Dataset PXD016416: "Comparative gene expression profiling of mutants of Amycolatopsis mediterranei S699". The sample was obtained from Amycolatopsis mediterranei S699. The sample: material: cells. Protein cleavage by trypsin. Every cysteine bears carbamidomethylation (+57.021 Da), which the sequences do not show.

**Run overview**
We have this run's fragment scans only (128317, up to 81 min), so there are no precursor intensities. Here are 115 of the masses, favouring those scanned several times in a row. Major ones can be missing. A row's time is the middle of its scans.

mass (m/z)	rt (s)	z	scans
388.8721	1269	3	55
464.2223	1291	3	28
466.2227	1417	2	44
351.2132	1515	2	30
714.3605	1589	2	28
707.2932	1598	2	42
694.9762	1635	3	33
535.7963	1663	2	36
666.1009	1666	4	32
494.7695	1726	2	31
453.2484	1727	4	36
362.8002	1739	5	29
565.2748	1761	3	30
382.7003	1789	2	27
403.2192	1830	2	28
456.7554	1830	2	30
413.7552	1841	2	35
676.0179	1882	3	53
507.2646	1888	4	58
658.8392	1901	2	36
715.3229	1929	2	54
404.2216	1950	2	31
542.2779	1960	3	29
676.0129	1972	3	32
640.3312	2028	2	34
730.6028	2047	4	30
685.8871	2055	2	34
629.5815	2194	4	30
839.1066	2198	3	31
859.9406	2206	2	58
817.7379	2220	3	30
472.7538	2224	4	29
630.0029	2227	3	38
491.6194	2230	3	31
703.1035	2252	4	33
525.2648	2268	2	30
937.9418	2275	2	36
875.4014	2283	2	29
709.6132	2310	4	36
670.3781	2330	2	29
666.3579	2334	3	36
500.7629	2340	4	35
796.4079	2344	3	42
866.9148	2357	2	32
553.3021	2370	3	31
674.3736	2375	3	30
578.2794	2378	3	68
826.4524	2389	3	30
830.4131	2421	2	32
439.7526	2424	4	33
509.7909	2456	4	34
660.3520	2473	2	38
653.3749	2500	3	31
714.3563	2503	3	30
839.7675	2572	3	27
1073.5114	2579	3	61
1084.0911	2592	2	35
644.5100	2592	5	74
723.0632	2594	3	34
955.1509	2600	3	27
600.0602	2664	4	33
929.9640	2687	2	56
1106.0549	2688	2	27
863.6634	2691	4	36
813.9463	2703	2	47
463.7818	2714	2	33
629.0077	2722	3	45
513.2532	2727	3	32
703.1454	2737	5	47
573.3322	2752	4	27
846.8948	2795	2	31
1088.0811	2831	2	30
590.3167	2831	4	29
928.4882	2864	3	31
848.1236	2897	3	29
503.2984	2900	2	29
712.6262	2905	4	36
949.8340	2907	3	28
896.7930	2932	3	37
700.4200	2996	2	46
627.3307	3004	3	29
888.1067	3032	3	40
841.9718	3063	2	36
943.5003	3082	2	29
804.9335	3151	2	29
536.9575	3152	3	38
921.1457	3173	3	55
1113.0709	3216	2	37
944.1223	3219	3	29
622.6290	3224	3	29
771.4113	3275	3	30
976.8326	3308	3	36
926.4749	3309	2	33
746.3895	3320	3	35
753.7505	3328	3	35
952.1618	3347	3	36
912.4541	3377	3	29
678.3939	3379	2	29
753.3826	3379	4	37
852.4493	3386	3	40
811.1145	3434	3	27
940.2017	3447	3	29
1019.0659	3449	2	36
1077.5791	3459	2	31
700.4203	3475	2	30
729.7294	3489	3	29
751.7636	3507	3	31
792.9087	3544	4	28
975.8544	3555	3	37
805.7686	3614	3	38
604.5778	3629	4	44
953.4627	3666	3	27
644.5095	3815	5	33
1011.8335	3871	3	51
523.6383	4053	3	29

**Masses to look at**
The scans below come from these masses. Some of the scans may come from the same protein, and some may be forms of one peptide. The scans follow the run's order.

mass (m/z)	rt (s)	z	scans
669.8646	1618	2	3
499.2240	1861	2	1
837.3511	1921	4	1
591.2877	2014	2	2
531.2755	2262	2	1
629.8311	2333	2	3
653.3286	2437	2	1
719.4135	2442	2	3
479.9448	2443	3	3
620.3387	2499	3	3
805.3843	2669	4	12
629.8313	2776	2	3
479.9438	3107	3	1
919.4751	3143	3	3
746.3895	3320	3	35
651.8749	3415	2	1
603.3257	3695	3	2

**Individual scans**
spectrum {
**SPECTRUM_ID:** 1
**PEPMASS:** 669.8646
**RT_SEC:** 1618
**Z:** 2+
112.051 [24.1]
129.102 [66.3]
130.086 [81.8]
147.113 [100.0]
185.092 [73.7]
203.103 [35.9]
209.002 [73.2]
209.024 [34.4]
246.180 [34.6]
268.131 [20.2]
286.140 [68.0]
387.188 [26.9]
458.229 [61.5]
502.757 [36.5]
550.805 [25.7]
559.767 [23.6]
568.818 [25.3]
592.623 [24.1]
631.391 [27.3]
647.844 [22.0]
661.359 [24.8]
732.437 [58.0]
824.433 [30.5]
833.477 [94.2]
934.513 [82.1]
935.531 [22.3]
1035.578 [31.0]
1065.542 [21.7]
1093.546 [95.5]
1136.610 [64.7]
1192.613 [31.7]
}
Peak annotations: no ion series assigned
Assignment: unidentified

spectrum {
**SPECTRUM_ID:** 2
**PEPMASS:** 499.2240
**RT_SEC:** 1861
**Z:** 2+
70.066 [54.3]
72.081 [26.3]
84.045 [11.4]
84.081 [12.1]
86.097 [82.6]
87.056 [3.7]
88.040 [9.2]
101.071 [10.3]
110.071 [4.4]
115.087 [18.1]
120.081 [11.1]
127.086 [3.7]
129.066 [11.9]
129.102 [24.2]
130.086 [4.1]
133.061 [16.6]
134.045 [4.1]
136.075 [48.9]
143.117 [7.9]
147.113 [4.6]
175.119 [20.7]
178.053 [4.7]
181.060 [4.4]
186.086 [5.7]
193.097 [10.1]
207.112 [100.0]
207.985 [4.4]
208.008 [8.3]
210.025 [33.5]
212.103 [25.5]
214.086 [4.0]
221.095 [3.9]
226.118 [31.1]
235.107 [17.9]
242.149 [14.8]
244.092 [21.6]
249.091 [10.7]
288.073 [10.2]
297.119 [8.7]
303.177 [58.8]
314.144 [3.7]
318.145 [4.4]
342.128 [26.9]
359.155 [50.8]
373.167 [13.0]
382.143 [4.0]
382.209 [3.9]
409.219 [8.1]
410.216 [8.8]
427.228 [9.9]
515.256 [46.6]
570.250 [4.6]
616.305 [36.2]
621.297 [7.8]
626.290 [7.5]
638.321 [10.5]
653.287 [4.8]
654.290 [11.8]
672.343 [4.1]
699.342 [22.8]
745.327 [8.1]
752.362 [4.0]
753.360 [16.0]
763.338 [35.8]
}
Peak annotations:
175.119 → y(1)
303.177 → y(2)
515.256 → y(4)
616.305 → y(5)
763.338 → y(6)
235.107 → b(2)
382.143 → b(3)
699.342 → y(6)-64
745.327 → y(6)-18
373.167 → y(6)-18^2+
318.145 → b(3)-64
207.112 → a(2)
70.066 → Imm-P
84.045 → Imm-Q-17
88.040 → Imm-D
101.071 → Imm-Q
120.081 → Imm-F
Assignment: SFM(ox)TPDQR [very high]

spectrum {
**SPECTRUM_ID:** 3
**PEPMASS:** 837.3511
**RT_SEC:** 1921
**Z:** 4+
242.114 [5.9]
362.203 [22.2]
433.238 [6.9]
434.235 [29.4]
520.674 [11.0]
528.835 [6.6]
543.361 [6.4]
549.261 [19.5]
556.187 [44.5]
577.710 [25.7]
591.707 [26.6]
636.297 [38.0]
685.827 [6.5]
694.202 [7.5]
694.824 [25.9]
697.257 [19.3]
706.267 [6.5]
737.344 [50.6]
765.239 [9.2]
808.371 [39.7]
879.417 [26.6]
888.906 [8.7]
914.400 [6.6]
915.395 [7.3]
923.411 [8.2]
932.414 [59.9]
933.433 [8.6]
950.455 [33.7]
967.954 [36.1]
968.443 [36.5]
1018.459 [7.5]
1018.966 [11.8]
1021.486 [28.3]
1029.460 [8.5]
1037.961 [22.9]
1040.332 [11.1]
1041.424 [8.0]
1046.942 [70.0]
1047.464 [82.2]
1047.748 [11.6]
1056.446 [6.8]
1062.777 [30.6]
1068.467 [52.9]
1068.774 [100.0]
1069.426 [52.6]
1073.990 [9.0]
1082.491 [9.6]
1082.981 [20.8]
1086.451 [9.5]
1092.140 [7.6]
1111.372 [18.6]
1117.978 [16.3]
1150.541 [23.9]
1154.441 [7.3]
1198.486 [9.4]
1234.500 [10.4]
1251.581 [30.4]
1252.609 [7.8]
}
Peak annotations: no ion series assigned
Assignment: none found

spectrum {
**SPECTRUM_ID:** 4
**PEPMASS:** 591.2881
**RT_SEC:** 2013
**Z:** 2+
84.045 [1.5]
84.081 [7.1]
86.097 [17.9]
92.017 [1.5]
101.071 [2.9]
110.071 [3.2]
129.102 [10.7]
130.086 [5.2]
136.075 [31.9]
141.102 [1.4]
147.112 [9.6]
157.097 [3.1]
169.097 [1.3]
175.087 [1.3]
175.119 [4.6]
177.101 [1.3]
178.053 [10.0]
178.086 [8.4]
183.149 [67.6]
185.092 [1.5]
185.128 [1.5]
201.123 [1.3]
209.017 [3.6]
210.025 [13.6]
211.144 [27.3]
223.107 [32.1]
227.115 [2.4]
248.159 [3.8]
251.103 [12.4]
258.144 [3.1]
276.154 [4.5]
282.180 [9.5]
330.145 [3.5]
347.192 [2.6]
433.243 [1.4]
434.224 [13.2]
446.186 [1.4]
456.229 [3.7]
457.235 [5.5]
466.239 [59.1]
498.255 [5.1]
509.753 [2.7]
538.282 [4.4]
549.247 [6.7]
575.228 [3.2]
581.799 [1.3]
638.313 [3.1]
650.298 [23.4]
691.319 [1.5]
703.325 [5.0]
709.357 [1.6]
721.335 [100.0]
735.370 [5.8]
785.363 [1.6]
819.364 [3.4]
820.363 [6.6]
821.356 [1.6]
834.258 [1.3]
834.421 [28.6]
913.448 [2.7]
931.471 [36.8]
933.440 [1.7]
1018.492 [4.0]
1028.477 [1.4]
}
Peak annotations:
147.112 → y(1)
276.154 → y(2)
347.192 → y(3)
434.224 → y(4)
549.247 → y(5)
650.298 → y(6)
721.335 → y(7)
834.421 → y(8)
931.471 → y(9)
466.239 → y(9)^2+
509.753 → y(10)^2+
251.103 → b(2)
129.102 → y(1)-18
130.086 → y(1)-17
258.144 → y(2)-18
703.325 → y(7)-18
457.235 → y(9)-18^2+
330.145 → b(3)-18
223.107 → a(2)
157.097 → internal SP-28
183.149 → internal PI-28
185.092 → internal SP
185.128 → internal IA
211.144 → internal PI
282.180 → internal PIA
498.255 → internal PIATD
84.045 → Imm-E-18
84.081 → Imm-K-17
86.097 → Imm-L/I
136.075 → Imm-Y
Assignment: YSPIATDSAEK [very high]

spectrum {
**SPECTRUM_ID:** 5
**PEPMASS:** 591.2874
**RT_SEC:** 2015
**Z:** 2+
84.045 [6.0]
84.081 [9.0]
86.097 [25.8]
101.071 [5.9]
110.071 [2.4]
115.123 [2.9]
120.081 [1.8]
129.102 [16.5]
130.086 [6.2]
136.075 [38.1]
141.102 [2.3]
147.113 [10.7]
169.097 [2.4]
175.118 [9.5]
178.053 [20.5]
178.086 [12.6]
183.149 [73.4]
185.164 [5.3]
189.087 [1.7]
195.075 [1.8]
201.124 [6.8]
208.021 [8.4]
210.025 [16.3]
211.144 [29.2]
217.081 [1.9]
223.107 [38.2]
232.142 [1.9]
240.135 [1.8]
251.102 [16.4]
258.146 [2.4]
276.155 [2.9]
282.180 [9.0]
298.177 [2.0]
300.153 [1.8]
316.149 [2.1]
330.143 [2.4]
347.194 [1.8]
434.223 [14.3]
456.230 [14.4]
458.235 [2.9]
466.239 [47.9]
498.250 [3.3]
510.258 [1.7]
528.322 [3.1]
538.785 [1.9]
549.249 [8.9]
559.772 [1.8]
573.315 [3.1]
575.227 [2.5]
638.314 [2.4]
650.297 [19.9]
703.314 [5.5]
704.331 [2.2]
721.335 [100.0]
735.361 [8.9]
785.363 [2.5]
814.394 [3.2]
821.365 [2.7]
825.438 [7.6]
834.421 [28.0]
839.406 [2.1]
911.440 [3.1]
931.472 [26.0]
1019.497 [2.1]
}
Same precursor as scan 4 and at about the same time. Shared peaks include that scan's y(3), y(4), y(5), y(6), y(7), y(8), y(9) and y(9)^2+.
Peak annotations:
147.113 → y(1)
276.155 → y(2)
347.194 → y(3)
434.223 → y(4)
549.249 → y(5)
650.297 → y(6)
721.335 → y(7)
834.421 → y(8)
931.472 → y(9)
466.239 → y(9)^2+
251.102 → b(2)
129.102 → y(1)-18
130.086 → y(1)-17
258.146 → y(2)-18
330.143 → b(3)-18
223.107 → a(2)
183.149 → internal PI-28
189.087 → internal TD-28
211.144 → internal PI
217.081 → internal TD
282.180 → internal PIA
298.177 → internal SPI
84.045 → Imm-E-18
84.081 → Imm-K-17
86.097 → Imm-L/I
136.075 → Imm-Y
Assignment: YSPIATDSAEK [very high]

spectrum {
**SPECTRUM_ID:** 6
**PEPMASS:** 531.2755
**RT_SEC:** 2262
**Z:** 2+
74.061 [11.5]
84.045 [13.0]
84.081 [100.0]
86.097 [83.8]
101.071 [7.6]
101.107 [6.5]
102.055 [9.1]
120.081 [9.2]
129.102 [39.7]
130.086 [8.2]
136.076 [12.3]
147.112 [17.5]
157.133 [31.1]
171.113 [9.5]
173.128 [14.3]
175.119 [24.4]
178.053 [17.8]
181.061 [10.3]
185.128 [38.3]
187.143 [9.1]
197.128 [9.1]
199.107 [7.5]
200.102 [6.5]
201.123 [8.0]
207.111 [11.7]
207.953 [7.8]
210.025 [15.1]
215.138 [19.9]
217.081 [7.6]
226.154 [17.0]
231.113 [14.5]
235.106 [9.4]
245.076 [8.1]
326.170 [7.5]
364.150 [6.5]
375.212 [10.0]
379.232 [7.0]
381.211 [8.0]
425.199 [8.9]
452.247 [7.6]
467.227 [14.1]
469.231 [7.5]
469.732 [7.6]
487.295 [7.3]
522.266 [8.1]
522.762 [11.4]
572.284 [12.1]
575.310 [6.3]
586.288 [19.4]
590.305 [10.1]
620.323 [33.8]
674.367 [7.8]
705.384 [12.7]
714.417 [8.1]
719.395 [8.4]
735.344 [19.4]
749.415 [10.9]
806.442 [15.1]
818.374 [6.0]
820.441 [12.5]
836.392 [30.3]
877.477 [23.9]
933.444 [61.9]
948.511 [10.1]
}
Peak annotations:
175.119 → y(1)
572.284 → y(4)
735.344 → y(5)
836.392 → y(6)
933.444 → y(7)
467.227 → y(7)^2+
226.154 → b(2)
818.374 → y(6)-18
101.107 → a(1)
522.266 → p-18^2+
522.762 → p-17^2+
74.061 → Imm-T
84.081 → Imm-K-17
120.081 → Imm-F
136.076 → Imm-Y
Assignment: KPTYFYSR [very high]
Likely co-fragmented peptide: LAAGPTVAYAK, charge 2, m/z 531.30; its peaks: y(1) 147.112, b(2) 185.128, y(3) 381.211, y(4) 452.247, y(7) 749.415, y(8) 806.442, y(9) 877.477, y(10) 948.511

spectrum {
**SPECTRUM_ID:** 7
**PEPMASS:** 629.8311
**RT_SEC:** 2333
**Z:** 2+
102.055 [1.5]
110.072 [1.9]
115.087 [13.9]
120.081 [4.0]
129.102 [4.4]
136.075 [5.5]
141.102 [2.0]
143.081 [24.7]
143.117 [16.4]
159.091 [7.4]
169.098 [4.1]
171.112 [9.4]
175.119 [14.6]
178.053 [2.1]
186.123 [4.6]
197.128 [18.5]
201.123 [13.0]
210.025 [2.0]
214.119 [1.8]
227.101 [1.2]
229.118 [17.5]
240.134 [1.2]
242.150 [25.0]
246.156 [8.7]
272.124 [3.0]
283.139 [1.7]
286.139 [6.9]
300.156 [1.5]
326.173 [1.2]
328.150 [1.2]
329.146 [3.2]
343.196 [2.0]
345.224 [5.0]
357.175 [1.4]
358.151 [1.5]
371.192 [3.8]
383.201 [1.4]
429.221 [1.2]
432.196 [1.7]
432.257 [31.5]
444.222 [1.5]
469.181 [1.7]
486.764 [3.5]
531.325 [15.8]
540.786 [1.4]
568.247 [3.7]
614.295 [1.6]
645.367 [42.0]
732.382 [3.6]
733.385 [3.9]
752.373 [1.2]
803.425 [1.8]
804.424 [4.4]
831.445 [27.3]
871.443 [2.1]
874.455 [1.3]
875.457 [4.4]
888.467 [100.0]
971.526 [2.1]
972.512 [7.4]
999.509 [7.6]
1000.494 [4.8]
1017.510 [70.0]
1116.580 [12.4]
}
Peak annotations:
175.119 → y(1)
246.156 → y(2)
345.224 → y(3)
432.257 → y(4)
531.325 → y(5)
645.367 → y(6)
831.445 → y(7)
888.467 → y(8)
1017.510 → y(9)
1116.580 → y(10)
143.081 → b(2)
242.150 → b(3)
371.192 → b(4)
614.295 → b(6)
871.443 → y(8)-17
999.509 → y(9)-18
115.087 → a(2)
343.196 → a(4)
143.117 → internal AV-28
171.112 → internal AV
186.123 → internal NV-28
201.123 → internal VE-28
214.119 → internal NV
229.118 → internal VE
286.139 → internal VEG
300.156 → internal AVE
357.175 → internal AVEG
358.151 → internal GWN
102.055 → Imm-E
159.091 → Imm-W
Assignment: AAVEGWNVSVAR [very high]

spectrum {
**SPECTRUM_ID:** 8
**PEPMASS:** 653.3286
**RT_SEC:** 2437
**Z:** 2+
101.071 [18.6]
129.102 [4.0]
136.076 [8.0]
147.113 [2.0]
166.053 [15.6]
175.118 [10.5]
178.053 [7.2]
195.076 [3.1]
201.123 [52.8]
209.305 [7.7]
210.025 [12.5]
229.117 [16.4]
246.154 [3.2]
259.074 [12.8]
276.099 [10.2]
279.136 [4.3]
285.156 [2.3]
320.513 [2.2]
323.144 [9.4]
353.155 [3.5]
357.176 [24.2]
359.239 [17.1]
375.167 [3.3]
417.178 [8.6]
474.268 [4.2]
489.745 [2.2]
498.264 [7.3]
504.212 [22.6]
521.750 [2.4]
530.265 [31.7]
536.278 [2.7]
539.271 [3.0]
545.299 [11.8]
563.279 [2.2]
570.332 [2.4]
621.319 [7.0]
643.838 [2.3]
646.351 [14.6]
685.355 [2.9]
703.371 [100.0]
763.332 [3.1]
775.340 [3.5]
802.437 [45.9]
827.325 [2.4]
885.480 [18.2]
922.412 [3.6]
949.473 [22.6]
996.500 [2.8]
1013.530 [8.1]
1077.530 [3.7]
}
Peak annotations:
175.118 → y(1)
246.154 → y(2)
359.239 → y(3)
474.268 → y(4)
545.299 → y(5)
646.351 → y(6)
703.371 → y(7)
802.437 → y(8)
949.473 → y(9)
1077.530 → y(10)
539.271 → y(10)^2+
229.117 → b(2)
357.176 → b(3)
504.212 → b(4)
685.355 → y(7)-18
885.480 → y(9)-64
1013.530 → y(10)-64
530.265 → y(10)-18^2+
996.500 → b(10)-64
201.123 → a(2)
276.099 → internal QM(ox)
375.167 → internal QM(ox)V
101.071 → Imm-Q
Assignment: DIQM(ox)VGTADLAR [very high]

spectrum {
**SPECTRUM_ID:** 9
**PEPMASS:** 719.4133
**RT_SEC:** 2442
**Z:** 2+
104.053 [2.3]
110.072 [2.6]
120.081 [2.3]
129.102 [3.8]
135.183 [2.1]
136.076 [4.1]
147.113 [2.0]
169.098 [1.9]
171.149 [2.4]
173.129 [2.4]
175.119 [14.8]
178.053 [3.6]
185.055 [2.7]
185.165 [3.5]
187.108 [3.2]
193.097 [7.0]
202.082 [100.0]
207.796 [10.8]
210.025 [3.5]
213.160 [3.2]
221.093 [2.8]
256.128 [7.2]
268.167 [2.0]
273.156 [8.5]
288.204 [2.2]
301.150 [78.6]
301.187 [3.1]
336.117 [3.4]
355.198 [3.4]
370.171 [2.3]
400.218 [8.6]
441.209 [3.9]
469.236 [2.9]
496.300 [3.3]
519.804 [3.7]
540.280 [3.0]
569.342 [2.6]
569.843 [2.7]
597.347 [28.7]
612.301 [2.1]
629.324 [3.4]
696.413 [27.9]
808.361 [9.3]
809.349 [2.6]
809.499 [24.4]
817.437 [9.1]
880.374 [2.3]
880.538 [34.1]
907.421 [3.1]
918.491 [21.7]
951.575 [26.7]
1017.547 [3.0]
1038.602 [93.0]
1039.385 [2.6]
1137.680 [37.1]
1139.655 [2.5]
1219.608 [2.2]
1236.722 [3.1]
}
Peak annotations:
175.119 → y(1)
288.204 → y(2)
496.300 → y(4)
597.347 → y(5)
696.413 → y(6)
809.499 → y(7)
880.538 → y(8)
951.575 → y(9)
1038.602 → y(10)
519.804 → y(10)^2+
1137.680 → y(11)
569.342 → y(11)^2+
1236.722 → y(12)
202.082 → b(2)
301.150 → b(3)
400.218 → b(4)
629.324 → b(7)
185.055 → b(2)-17
469.236 → b(5)-18
540.280 → b(6)-18
612.301 → b(7)-17
273.156 → a(3)
169.098 → internal VS-18
185.165 → internal LV-28
187.108 → internal VS
213.160 → internal LV
110.072 → Imm-H
569.843 → y(11)^2+ isotope
Assignment: SNVVSAALVTHALR [very high]

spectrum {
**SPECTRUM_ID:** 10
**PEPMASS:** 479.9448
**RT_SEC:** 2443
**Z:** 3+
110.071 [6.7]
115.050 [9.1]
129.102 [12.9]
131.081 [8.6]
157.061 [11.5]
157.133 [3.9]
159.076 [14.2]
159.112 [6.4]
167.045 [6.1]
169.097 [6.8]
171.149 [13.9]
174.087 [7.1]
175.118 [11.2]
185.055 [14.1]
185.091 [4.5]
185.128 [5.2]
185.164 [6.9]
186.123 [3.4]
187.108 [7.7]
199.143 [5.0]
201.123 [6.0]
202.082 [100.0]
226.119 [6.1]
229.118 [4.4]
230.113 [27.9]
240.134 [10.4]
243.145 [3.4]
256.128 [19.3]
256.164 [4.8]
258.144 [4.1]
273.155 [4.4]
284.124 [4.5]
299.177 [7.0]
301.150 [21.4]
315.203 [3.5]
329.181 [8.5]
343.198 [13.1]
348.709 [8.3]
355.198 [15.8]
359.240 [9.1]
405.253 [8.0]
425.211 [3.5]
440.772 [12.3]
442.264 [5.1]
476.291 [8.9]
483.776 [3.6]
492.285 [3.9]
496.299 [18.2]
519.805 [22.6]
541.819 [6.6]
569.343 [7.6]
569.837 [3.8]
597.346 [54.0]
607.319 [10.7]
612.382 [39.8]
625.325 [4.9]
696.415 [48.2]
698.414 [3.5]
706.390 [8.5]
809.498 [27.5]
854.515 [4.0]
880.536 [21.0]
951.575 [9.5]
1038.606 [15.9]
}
Same neutral mass as scan 9, at another charge and at about the same time. Recurring here: that scan's y(5), y(6), y(7), y(8), y(9), y(10), y(10)^2+ and y(11)^2+.
Peak annotations:
175.118 → y(1)
359.240 → y(3)
496.299 → y(4)
597.346 → y(5)
299.177 → y(5)^2+
696.415 → y(6)
348.709 → y(6)^2+
809.498 → y(7)
405.253 → y(7)^2+
880.536 → y(8)
440.772 → y(8)^2+
951.575 → y(9)
476.291 → y(9)^2+
1038.606 → y(10)
519.805 → y(10)^2+
569.343 → y(11)^2+
202.082 → b(2)
301.150 → b(3)
185.055 → b(2)-17
284.124 → b(3)-17
174.087 → a(2)
273.155 → a(3)
131.081 → internal SA-28
157.133 → internal AL-28
159.076 → internal SA
159.112 → internal VS-28
169.097 → internal VS-18
171.149 → internal VV-28
185.128 → internal AL
187.108 → internal VS
199.143 → internal VV
201.123 → internal VT
230.113 → internal SAA
240.134 → internal VSA-18
256.164 → internal AAL
258.144 → internal VSA
329.181 → internal VSAA
343.198 → internal SAAL
110.071 → Imm-H
Assignment: SNVVSAALVTHALR [very high]

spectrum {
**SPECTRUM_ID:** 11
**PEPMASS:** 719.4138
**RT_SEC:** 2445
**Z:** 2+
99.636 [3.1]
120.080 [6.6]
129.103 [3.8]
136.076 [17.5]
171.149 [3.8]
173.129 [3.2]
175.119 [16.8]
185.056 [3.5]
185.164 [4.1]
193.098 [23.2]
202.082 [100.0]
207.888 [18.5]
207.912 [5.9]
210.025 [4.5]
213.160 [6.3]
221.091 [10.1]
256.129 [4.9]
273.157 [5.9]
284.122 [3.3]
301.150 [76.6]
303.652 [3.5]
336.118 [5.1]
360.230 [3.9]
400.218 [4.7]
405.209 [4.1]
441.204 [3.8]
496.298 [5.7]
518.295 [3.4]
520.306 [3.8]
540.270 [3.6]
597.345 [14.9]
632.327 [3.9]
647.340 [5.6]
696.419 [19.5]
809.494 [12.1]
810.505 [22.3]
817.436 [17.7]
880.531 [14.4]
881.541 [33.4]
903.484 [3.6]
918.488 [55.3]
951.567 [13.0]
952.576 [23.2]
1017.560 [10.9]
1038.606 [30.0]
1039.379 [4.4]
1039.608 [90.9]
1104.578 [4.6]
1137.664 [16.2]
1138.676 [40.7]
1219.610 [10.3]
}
Same neutral mass as scan 10, at another charge and at about the same time. The peaks in common include that scan's y(1), y(4), y(5), y(6), y(7), y(8), y(9) and y(10).
Peak annotations:
175.119 → y(1)
496.298 → y(4)
597.345 → y(5)
696.419 → y(6)
809.494 → y(7)
880.531 → y(8)
951.567 → y(9)
1038.606 → y(10)
1137.664 → y(11)
202.082 → b(2)
301.150 → b(3)
400.218 → b(4)
185.056 → b(2)-17
284.122 → b(3)-17
540.270 → b(6)-18
273.157 → a(3)
185.164 → internal LV-28
213.160 → internal LV
Assignment: SNVVSAALVTHALR [very high]

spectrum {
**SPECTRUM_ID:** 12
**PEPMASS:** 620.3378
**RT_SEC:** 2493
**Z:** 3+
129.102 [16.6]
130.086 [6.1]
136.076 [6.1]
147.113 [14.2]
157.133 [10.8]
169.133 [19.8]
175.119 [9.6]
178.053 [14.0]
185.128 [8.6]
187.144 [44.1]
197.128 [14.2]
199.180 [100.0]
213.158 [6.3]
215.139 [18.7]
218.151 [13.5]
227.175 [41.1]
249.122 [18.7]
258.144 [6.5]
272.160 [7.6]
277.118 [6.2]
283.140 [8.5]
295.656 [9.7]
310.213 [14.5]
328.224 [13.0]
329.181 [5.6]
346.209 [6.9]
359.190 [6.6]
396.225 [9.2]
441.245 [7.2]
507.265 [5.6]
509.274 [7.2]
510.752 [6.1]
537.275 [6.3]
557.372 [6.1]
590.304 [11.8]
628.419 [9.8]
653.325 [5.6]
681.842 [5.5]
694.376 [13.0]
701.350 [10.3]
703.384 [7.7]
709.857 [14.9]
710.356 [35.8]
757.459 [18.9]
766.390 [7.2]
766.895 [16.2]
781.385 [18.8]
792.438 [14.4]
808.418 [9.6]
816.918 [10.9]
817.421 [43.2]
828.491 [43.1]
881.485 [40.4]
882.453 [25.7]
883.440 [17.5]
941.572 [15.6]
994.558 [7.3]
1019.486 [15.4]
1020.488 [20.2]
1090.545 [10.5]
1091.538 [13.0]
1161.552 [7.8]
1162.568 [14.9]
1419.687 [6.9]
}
Peak annotations:
147.113 → y(1)
218.151 → y(2)
346.209 → y(4)
509.274 → y(5)
653.325 → y(7)
781.385 → y(9)
1019.486 → y(11)
1090.545 → y(12)
1161.552 → y(13)
709.857 → y(16)^2+
766.390 → y(17)^2+
816.918 → y(18)^2+
227.175 → b(2)
328.224 → b(3)
129.102 → y(1)-18
130.086 → y(1)-17
272.160 → y(3)-17
329.181 → y(4)-17
701.350 → y(16)-17^2+
808.418 → y(18)-17^2+
310.213 → b(3)-18
199.180 → a(2)
258.144 → internal IGS
359.190 → internal TIGS
136.076 → Imm-Y
Assignment: IITIGSIAAHTGAGSYGAAK [very high]

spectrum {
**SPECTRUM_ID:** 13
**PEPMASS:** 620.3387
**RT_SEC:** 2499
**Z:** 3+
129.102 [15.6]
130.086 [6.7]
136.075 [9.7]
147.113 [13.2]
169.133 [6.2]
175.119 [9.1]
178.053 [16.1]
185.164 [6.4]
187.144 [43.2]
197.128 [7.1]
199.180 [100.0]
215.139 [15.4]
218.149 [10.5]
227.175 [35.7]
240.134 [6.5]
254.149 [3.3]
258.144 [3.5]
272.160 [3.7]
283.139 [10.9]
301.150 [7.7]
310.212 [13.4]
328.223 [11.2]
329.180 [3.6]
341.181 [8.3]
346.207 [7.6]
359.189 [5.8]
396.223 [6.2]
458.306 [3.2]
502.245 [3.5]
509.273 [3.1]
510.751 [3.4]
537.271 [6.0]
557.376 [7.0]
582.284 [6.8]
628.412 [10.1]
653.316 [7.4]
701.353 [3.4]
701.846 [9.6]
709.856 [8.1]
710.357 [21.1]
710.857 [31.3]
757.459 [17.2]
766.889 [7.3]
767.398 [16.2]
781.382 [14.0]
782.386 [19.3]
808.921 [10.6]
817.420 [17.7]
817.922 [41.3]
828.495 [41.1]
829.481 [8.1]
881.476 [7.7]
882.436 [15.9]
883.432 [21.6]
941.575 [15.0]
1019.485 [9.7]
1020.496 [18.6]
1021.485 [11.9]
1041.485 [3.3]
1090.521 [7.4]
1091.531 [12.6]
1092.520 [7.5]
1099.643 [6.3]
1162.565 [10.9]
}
The same precursor as scan 12 and at about the same time. Shared peaks include scan 12's y(2), y(4), y(5), y(7), y(9), y(11), y(12) and y(16)^2+.
Peak annotations:
147.113 → y(1)
218.149 → y(2)
346.207 → y(4)
509.273 → y(5)
653.316 → y(7)
781.382 → y(9)
882.436 → y(10)
1019.485 → y(11)
1090.521 → y(12)
709.856 → y(16)^2+
227.175 → b(2)
328.223 → b(3)
129.102 → y(1)-18
130.086 → y(1)-17
272.160 → y(3)-17
329.180 → y(4)-17
701.353 → y(16)-17^2+
310.212 → b(3)-18
199.180 → a(2)
240.134 → internal IGS-18
258.144 → internal IGS
359.189 → internal TIGS
136.075 → Imm-Y
Assignment: IITIGSIAAHTGAGSYGAAK [very high]

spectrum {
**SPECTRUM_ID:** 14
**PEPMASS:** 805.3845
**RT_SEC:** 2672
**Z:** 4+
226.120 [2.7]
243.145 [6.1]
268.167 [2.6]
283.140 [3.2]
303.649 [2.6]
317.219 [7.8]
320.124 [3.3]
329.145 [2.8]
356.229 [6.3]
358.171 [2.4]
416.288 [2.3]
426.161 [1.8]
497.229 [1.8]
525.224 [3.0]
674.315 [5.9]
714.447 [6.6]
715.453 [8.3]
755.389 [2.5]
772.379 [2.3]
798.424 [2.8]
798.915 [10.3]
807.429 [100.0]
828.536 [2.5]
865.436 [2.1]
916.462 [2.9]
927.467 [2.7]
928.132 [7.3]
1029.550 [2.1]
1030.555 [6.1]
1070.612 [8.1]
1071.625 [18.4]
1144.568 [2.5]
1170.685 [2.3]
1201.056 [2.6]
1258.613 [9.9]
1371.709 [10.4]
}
Peak annotations: no ion series assigned
Assignment: no confident match

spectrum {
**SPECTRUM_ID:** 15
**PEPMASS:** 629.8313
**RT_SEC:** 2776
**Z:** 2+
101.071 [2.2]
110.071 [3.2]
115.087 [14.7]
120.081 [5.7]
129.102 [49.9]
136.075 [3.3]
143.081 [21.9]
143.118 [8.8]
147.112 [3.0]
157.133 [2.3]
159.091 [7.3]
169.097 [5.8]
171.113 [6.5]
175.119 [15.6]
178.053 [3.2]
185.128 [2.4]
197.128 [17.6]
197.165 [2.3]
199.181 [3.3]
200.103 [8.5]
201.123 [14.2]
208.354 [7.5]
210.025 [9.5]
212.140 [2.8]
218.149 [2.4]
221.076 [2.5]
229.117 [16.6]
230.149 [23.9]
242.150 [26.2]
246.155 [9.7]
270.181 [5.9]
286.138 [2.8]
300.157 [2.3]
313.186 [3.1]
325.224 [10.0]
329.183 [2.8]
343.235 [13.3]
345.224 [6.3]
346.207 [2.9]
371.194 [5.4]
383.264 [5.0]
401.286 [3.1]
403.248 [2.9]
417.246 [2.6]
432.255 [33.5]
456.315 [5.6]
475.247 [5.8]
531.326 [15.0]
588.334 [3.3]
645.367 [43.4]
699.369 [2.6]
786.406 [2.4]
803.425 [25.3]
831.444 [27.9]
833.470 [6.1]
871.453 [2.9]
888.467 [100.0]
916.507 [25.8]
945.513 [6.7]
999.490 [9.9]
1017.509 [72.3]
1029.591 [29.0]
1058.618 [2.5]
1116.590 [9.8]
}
Same precursor as scan 7, but 7 min later. Shared peaks include scan 7's y(2), y(3), y(4), y(5), y(6), y(7), y(8) and y(9).
Peak annotations:
175.119 → y(1)
246.155 → y(2)
345.224 → y(3)
432.255 → y(4)
531.326 → y(5)
645.367 → y(6)
831.444 → y(7)
888.467 → y(8)
1017.509 → y(9)
143.081 → b(2)
242.150 → b(3)
371.194 → b(4)
999.490 → y(9)-18
115.087 → a(2)
143.118 → internal AV-28
171.113 → internal AV
201.123 → internal VE-28
229.117 → internal VE
286.138 → internal VEG
300.157 → internal AVE
159.091 → Imm-W
Assignment: AAVEGWNVSVAR [very high]
Likely co-fragmented peptide: TKLLSQLEQAK, charge 2, m/z 629.87; its peaks: y(1) 147.112, y(2) 218.149, b(2) 230.149, b(3) 343.235, y(3) 346.207, b(4) 456.315, y(4) 475.247, y(5) 588.334, y(7) 803.425, y(8) 916.507, y(9) 1029.591

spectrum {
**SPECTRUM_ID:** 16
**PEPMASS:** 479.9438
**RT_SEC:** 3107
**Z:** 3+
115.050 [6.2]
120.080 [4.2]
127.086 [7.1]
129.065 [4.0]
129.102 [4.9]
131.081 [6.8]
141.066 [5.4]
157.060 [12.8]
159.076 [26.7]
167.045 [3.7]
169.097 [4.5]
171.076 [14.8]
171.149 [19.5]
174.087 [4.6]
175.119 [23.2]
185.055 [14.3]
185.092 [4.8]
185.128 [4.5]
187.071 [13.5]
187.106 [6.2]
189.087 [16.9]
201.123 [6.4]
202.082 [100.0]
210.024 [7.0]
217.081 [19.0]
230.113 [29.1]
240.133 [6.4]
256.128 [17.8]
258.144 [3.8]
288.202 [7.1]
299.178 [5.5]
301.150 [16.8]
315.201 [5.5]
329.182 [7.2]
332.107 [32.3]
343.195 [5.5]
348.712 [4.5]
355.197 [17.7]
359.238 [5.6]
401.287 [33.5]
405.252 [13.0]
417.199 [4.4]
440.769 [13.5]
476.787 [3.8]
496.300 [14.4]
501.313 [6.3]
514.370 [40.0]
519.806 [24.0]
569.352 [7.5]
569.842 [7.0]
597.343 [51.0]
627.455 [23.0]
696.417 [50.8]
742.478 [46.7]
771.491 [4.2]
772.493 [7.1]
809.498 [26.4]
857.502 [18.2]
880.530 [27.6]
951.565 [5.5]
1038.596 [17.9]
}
Same neutral mass as scan 9, at another charge, but 11 min later. The peaks in common include scan 9's y(4), y(5), y(6), y(7), y(8), y(9), y(10) and y(10)^2+.
Peak annotations:
175.119 → y(1)
288.202 → y(2)
359.238 → y(3)
496.300 → y(4)
597.343 → y(5)
299.178 → y(5)^2+
696.417 → y(6)
348.712 → y(6)^2+
809.498 → y(7)
405.252 → y(7)^2+
880.530 → y(8)
440.769 → y(8)^2+
951.565 → y(9)
1038.596 → y(10)
519.806 → y(10)^2+
202.082 → b(2)
301.150 → b(3)
185.055 → b(2)-17
174.087 → a(2)
131.081 → internal SA-28
141.066 → internal SA-18
159.076 → internal SA
169.097 → internal VS-18
185.128 → internal AL
187.106 → internal VS
201.123 → internal VT
230.113 → internal SAA
240.133 → internal VSA-18
258.144 → internal VSA
329.182 → internal VSAA
343.195 → internal SAAL
Assignment: SNVVSAALVTHALR [very high]

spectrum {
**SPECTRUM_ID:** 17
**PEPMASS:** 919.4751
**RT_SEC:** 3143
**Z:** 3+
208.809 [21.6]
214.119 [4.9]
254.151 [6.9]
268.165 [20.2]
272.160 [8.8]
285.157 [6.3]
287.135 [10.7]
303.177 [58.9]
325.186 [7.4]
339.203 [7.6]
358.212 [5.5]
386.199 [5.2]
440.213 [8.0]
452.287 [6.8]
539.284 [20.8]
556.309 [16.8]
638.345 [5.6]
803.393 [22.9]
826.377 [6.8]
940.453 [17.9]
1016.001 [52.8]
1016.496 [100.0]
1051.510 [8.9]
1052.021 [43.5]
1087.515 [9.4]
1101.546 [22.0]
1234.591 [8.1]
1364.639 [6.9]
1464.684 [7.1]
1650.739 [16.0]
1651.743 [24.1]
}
Peak annotations:
303.177 → y(2)
803.393 → y(7)
940.453 → y(8)
1087.515 → y(9)
1234.591 → y(10)
1464.684 → y(12)
1650.739 → y(14)
1016.001 → y(18)^2+
1051.510 → y(19)^2+
272.160 → b(3)
556.309 → b(6)
254.151 → b(3)-18
325.186 → b(4)-18
440.213 → b(5)-17
539.284 → b(6)-17
638.345 → b(7)-17
214.119 → internal NV
268.165 → internal VAP
285.157 → internal ANV
287.135 → internal TAN
339.203 → internal APGL
386.199 → internal TANV
1016.496 → y(18)^2+ isotope
1651.743 → y(14) isotope
Assignment: GITANVVAPGLIGETEFFHGQLSDQR [high]

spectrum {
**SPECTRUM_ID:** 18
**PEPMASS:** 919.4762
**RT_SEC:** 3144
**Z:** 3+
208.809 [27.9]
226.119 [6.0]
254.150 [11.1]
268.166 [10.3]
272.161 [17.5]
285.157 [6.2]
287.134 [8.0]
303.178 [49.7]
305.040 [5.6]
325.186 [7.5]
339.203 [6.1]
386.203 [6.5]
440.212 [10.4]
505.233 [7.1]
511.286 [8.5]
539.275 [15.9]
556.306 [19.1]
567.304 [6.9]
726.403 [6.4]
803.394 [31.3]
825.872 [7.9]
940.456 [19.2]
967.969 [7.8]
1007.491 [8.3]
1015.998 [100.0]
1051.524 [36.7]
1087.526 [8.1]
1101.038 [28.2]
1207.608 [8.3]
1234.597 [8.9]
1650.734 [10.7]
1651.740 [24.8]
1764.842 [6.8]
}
Same precursor as scan 17 and at about the same time. The peaks in common include that scan's y(2), y(7), y(8), y(9), y(10), y(14), y(18)^2+ and y(19)^2+.
Peak annotations:
303.178 → y(2)
505.233 → y(4)
803.394 → y(7)
940.456 → y(8)
1087.526 → y(9)
1234.597 → y(10)
1650.734 → y(14)
825.872 → y(14)^2+
1015.998 → y(18)^2+
1051.524 → y(19)^2+
1101.038 → y(20)^2+
1207.608 → y(22)^2+
272.161 → b(3)
556.306 → b(6)
726.403 → b(8)
1007.491 → y(18)-17^2+
254.150 → b(3)-18
325.186 → b(4)-18
440.212 → b(5)-17
539.275 → b(6)-17
226.119 → internal APG
268.166 → internal VAP
285.157 → internal ANV
287.134 → internal TAN
339.203 → internal APGL
386.203 → internal TANV
Assignment: GITANVVAPGLIGETEFFHGQLSDQR [high]

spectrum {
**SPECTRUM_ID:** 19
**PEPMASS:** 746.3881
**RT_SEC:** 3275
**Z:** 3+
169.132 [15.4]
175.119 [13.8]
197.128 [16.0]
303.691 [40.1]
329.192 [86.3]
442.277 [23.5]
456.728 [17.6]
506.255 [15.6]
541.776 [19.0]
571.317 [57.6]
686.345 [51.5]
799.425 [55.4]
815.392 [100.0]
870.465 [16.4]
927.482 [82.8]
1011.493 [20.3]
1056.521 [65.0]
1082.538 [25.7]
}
Peak annotations:
175.119 → y(1)
329.192 → y(3)
442.277 → y(4)
571.317 → y(5)
686.345 → y(6)
799.425 → y(7)
870.465 → y(8)
927.482 → y(9)
1056.521 → y(10)
197.128 → b(2)
815.392 → b(8)
1082.538 → b(11)
169.132 → a(2)
Assignment: PVVFDAADPVAVEGALDELPGR [very high]

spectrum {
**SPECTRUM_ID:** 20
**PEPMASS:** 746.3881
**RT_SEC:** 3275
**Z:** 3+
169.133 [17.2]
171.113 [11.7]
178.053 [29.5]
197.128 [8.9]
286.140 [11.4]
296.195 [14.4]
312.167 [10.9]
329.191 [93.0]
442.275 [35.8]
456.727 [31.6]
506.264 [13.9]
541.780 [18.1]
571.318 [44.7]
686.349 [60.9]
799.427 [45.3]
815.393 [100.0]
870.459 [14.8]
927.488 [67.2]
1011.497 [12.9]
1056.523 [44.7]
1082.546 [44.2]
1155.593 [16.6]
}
Same precursor as scan 19 and at about the same time. Shared peaks include scan 19's y(3), y(4), y(5), y(6), y(7), y(8), y(9) and y(10).
Peak annotations:
329.191 → y(3)
442.275 → y(4)
571.318 → y(5)
686.349 → y(6)
799.427 → y(7)
870.459 → y(8)
927.488 → y(9)
1056.523 → y(10)
1155.593 → y(11)
197.128 → b(2)
296.195 → b(3)
815.393 → b(8)
1011.497 → b(10)
1082.546 → b(11)
312.167 → y(3)-17
169.133 → a(2)
171.113 → internal VA
286.140 → internal VEG
Assignment: PVVFDAADPVAVEGALDELPGR [very high]

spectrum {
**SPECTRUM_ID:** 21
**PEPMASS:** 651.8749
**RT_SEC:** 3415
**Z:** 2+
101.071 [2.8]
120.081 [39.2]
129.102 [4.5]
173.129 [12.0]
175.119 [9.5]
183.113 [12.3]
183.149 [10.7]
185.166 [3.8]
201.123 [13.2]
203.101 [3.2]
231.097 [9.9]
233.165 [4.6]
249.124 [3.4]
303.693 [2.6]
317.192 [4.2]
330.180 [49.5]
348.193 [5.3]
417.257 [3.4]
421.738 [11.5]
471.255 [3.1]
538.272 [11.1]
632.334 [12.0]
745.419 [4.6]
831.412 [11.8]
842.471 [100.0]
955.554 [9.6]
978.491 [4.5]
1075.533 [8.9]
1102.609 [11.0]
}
Peak annotations:
175.119 → y(1)
317.192 → y(3)
632.334 → y(6)
745.419 → y(7)
842.471 → y(8)
421.738 → y(8)^2+
955.554 → y(9)
201.123 → b(2)
348.193 → b(3)
183.113 → b(2)-18
330.180 → b(3)-18
173.129 → a(2)
249.124 → internal TF
120.081 → Imm-F
Assignment: VTFLPLTVDAAR [very high]

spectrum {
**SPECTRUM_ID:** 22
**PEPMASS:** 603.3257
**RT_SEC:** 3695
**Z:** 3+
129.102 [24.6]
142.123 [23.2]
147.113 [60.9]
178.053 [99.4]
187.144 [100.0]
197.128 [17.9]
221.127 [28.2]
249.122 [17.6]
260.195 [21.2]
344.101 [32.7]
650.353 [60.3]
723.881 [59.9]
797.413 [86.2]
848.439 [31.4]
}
Peak annotations:
147.113 → y(1)
260.195 → y(2)
650.353 → y(12)^2+
723.881 → y(13)^2+
797.413 → y(14)^2+
129.102 → y(1)-18
197.128 → b(2)-18
187.144 → a(2)
221.127 → internal TF-28
249.122 → internal TF
Assignment: LTFFDGEVRPGETVLK [high]

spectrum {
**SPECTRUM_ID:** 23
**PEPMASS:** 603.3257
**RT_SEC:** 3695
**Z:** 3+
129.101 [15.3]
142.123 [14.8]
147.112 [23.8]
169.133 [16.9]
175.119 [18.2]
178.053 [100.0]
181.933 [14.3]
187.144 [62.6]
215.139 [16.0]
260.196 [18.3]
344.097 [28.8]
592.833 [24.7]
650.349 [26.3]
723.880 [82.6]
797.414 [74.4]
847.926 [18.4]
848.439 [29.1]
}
The same precursor as scan 22 and at about the same time. Shared peaks include that scan's y(1), y(2), y(12)^2+, y(13)^2+ and y(14)^2+.
Peak annotations:
147.112 → y(1)
260.196 → y(2)
592.833 → y(11)^2+
650.349 → y(12)^2+
723.880 → y(13)^2+
797.414 → y(14)^2+
215.139 → b(2)
129.101 → y(1)-18
187.144 → a(2)
Assignment: LTFFDGEVRPGETVLK [high]

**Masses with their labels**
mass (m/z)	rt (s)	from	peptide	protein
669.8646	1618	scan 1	unknown	-
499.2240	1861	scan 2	SFM(ox)TPDQR	Uncharacterized protein (A0A9R0UC79)
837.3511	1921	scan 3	unknown	-
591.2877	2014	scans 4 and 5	YSPIATDSAEK	Uncharacterized protein (A0A9R0UC79)
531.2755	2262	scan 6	KPTYFYSR	Uncharacterized protein (A0A9R0UC79)
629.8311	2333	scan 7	AAVEGWNVSVAR	3-oxoacyl-[acyl-carrier-protein] reductase (A0A9R0UDL4)
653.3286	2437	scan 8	DIQM(ox)VGTADLAR	Uncharacterized protein (A0A9R0UC79)
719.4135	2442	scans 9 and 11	SNVVSAALVTHALR	3-oxoacyl-[acyl-carrier-protein] reductase (A0A9R0UDL4)
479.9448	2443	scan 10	SNVVSAALVTHALR	3-oxoacyl-[acyl-carrier-protein] reductase (A0A9R0UDL4)
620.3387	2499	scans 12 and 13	IITIGSIAAHTGAGSYGAAK	3-oxoacyl-[acyl-carrier-protein] reductase (A0A9R0UDL4)
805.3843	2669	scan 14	unknown	-
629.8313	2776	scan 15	AAVEGWNVSVAR	3-oxoacyl-[acyl-carrier-protein] reductase (A0A9R0UDL4)
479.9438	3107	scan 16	SNVVSAALVTHALR	3-oxoacyl-[acyl-carrier-protein] reductase (A0A9R0UDL4)
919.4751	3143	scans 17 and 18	GITANVVAPGLIGETEFFHGQLSDQR	3-oxoacyl-[acyl-carrier-protein] reductase (A0A9R0UDL4)
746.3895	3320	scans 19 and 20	PVVFDAADPVAVEGALDELPGR	3-oxoacyl-[acyl-carrier-protein] reductase (A0A9R0UDL4)
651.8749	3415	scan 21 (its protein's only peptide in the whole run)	VTFLPLTVDAAR	Uncharacterized protein (A0A9R0P5T5) (rests on one peptide)
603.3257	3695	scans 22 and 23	LTFFDGEVRPGETVLK	Uncharacterized protein (A0A9R0UC79)

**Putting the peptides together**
- Scans 2, 4, 5, 6, 8, 22 and 23: 5 peptides of Uncharacterized protein (RAM_35175, A0A9R0UC79). These scans cover residues 5-16, 85-92, 94-109 and 119-137 of its 166 residues.
- Scans 7, 9, 10, 11, 12, 13, 15, 16, 17, 18, 19 and 20: 5 peptides of 3-oxoacyl-[acyl-carrier-protein] reductase (RAM_42255, A0A9R0UDL4). These scans cover residues 52-73, 109-122, 131-162 and 168-193 of its 242 residues.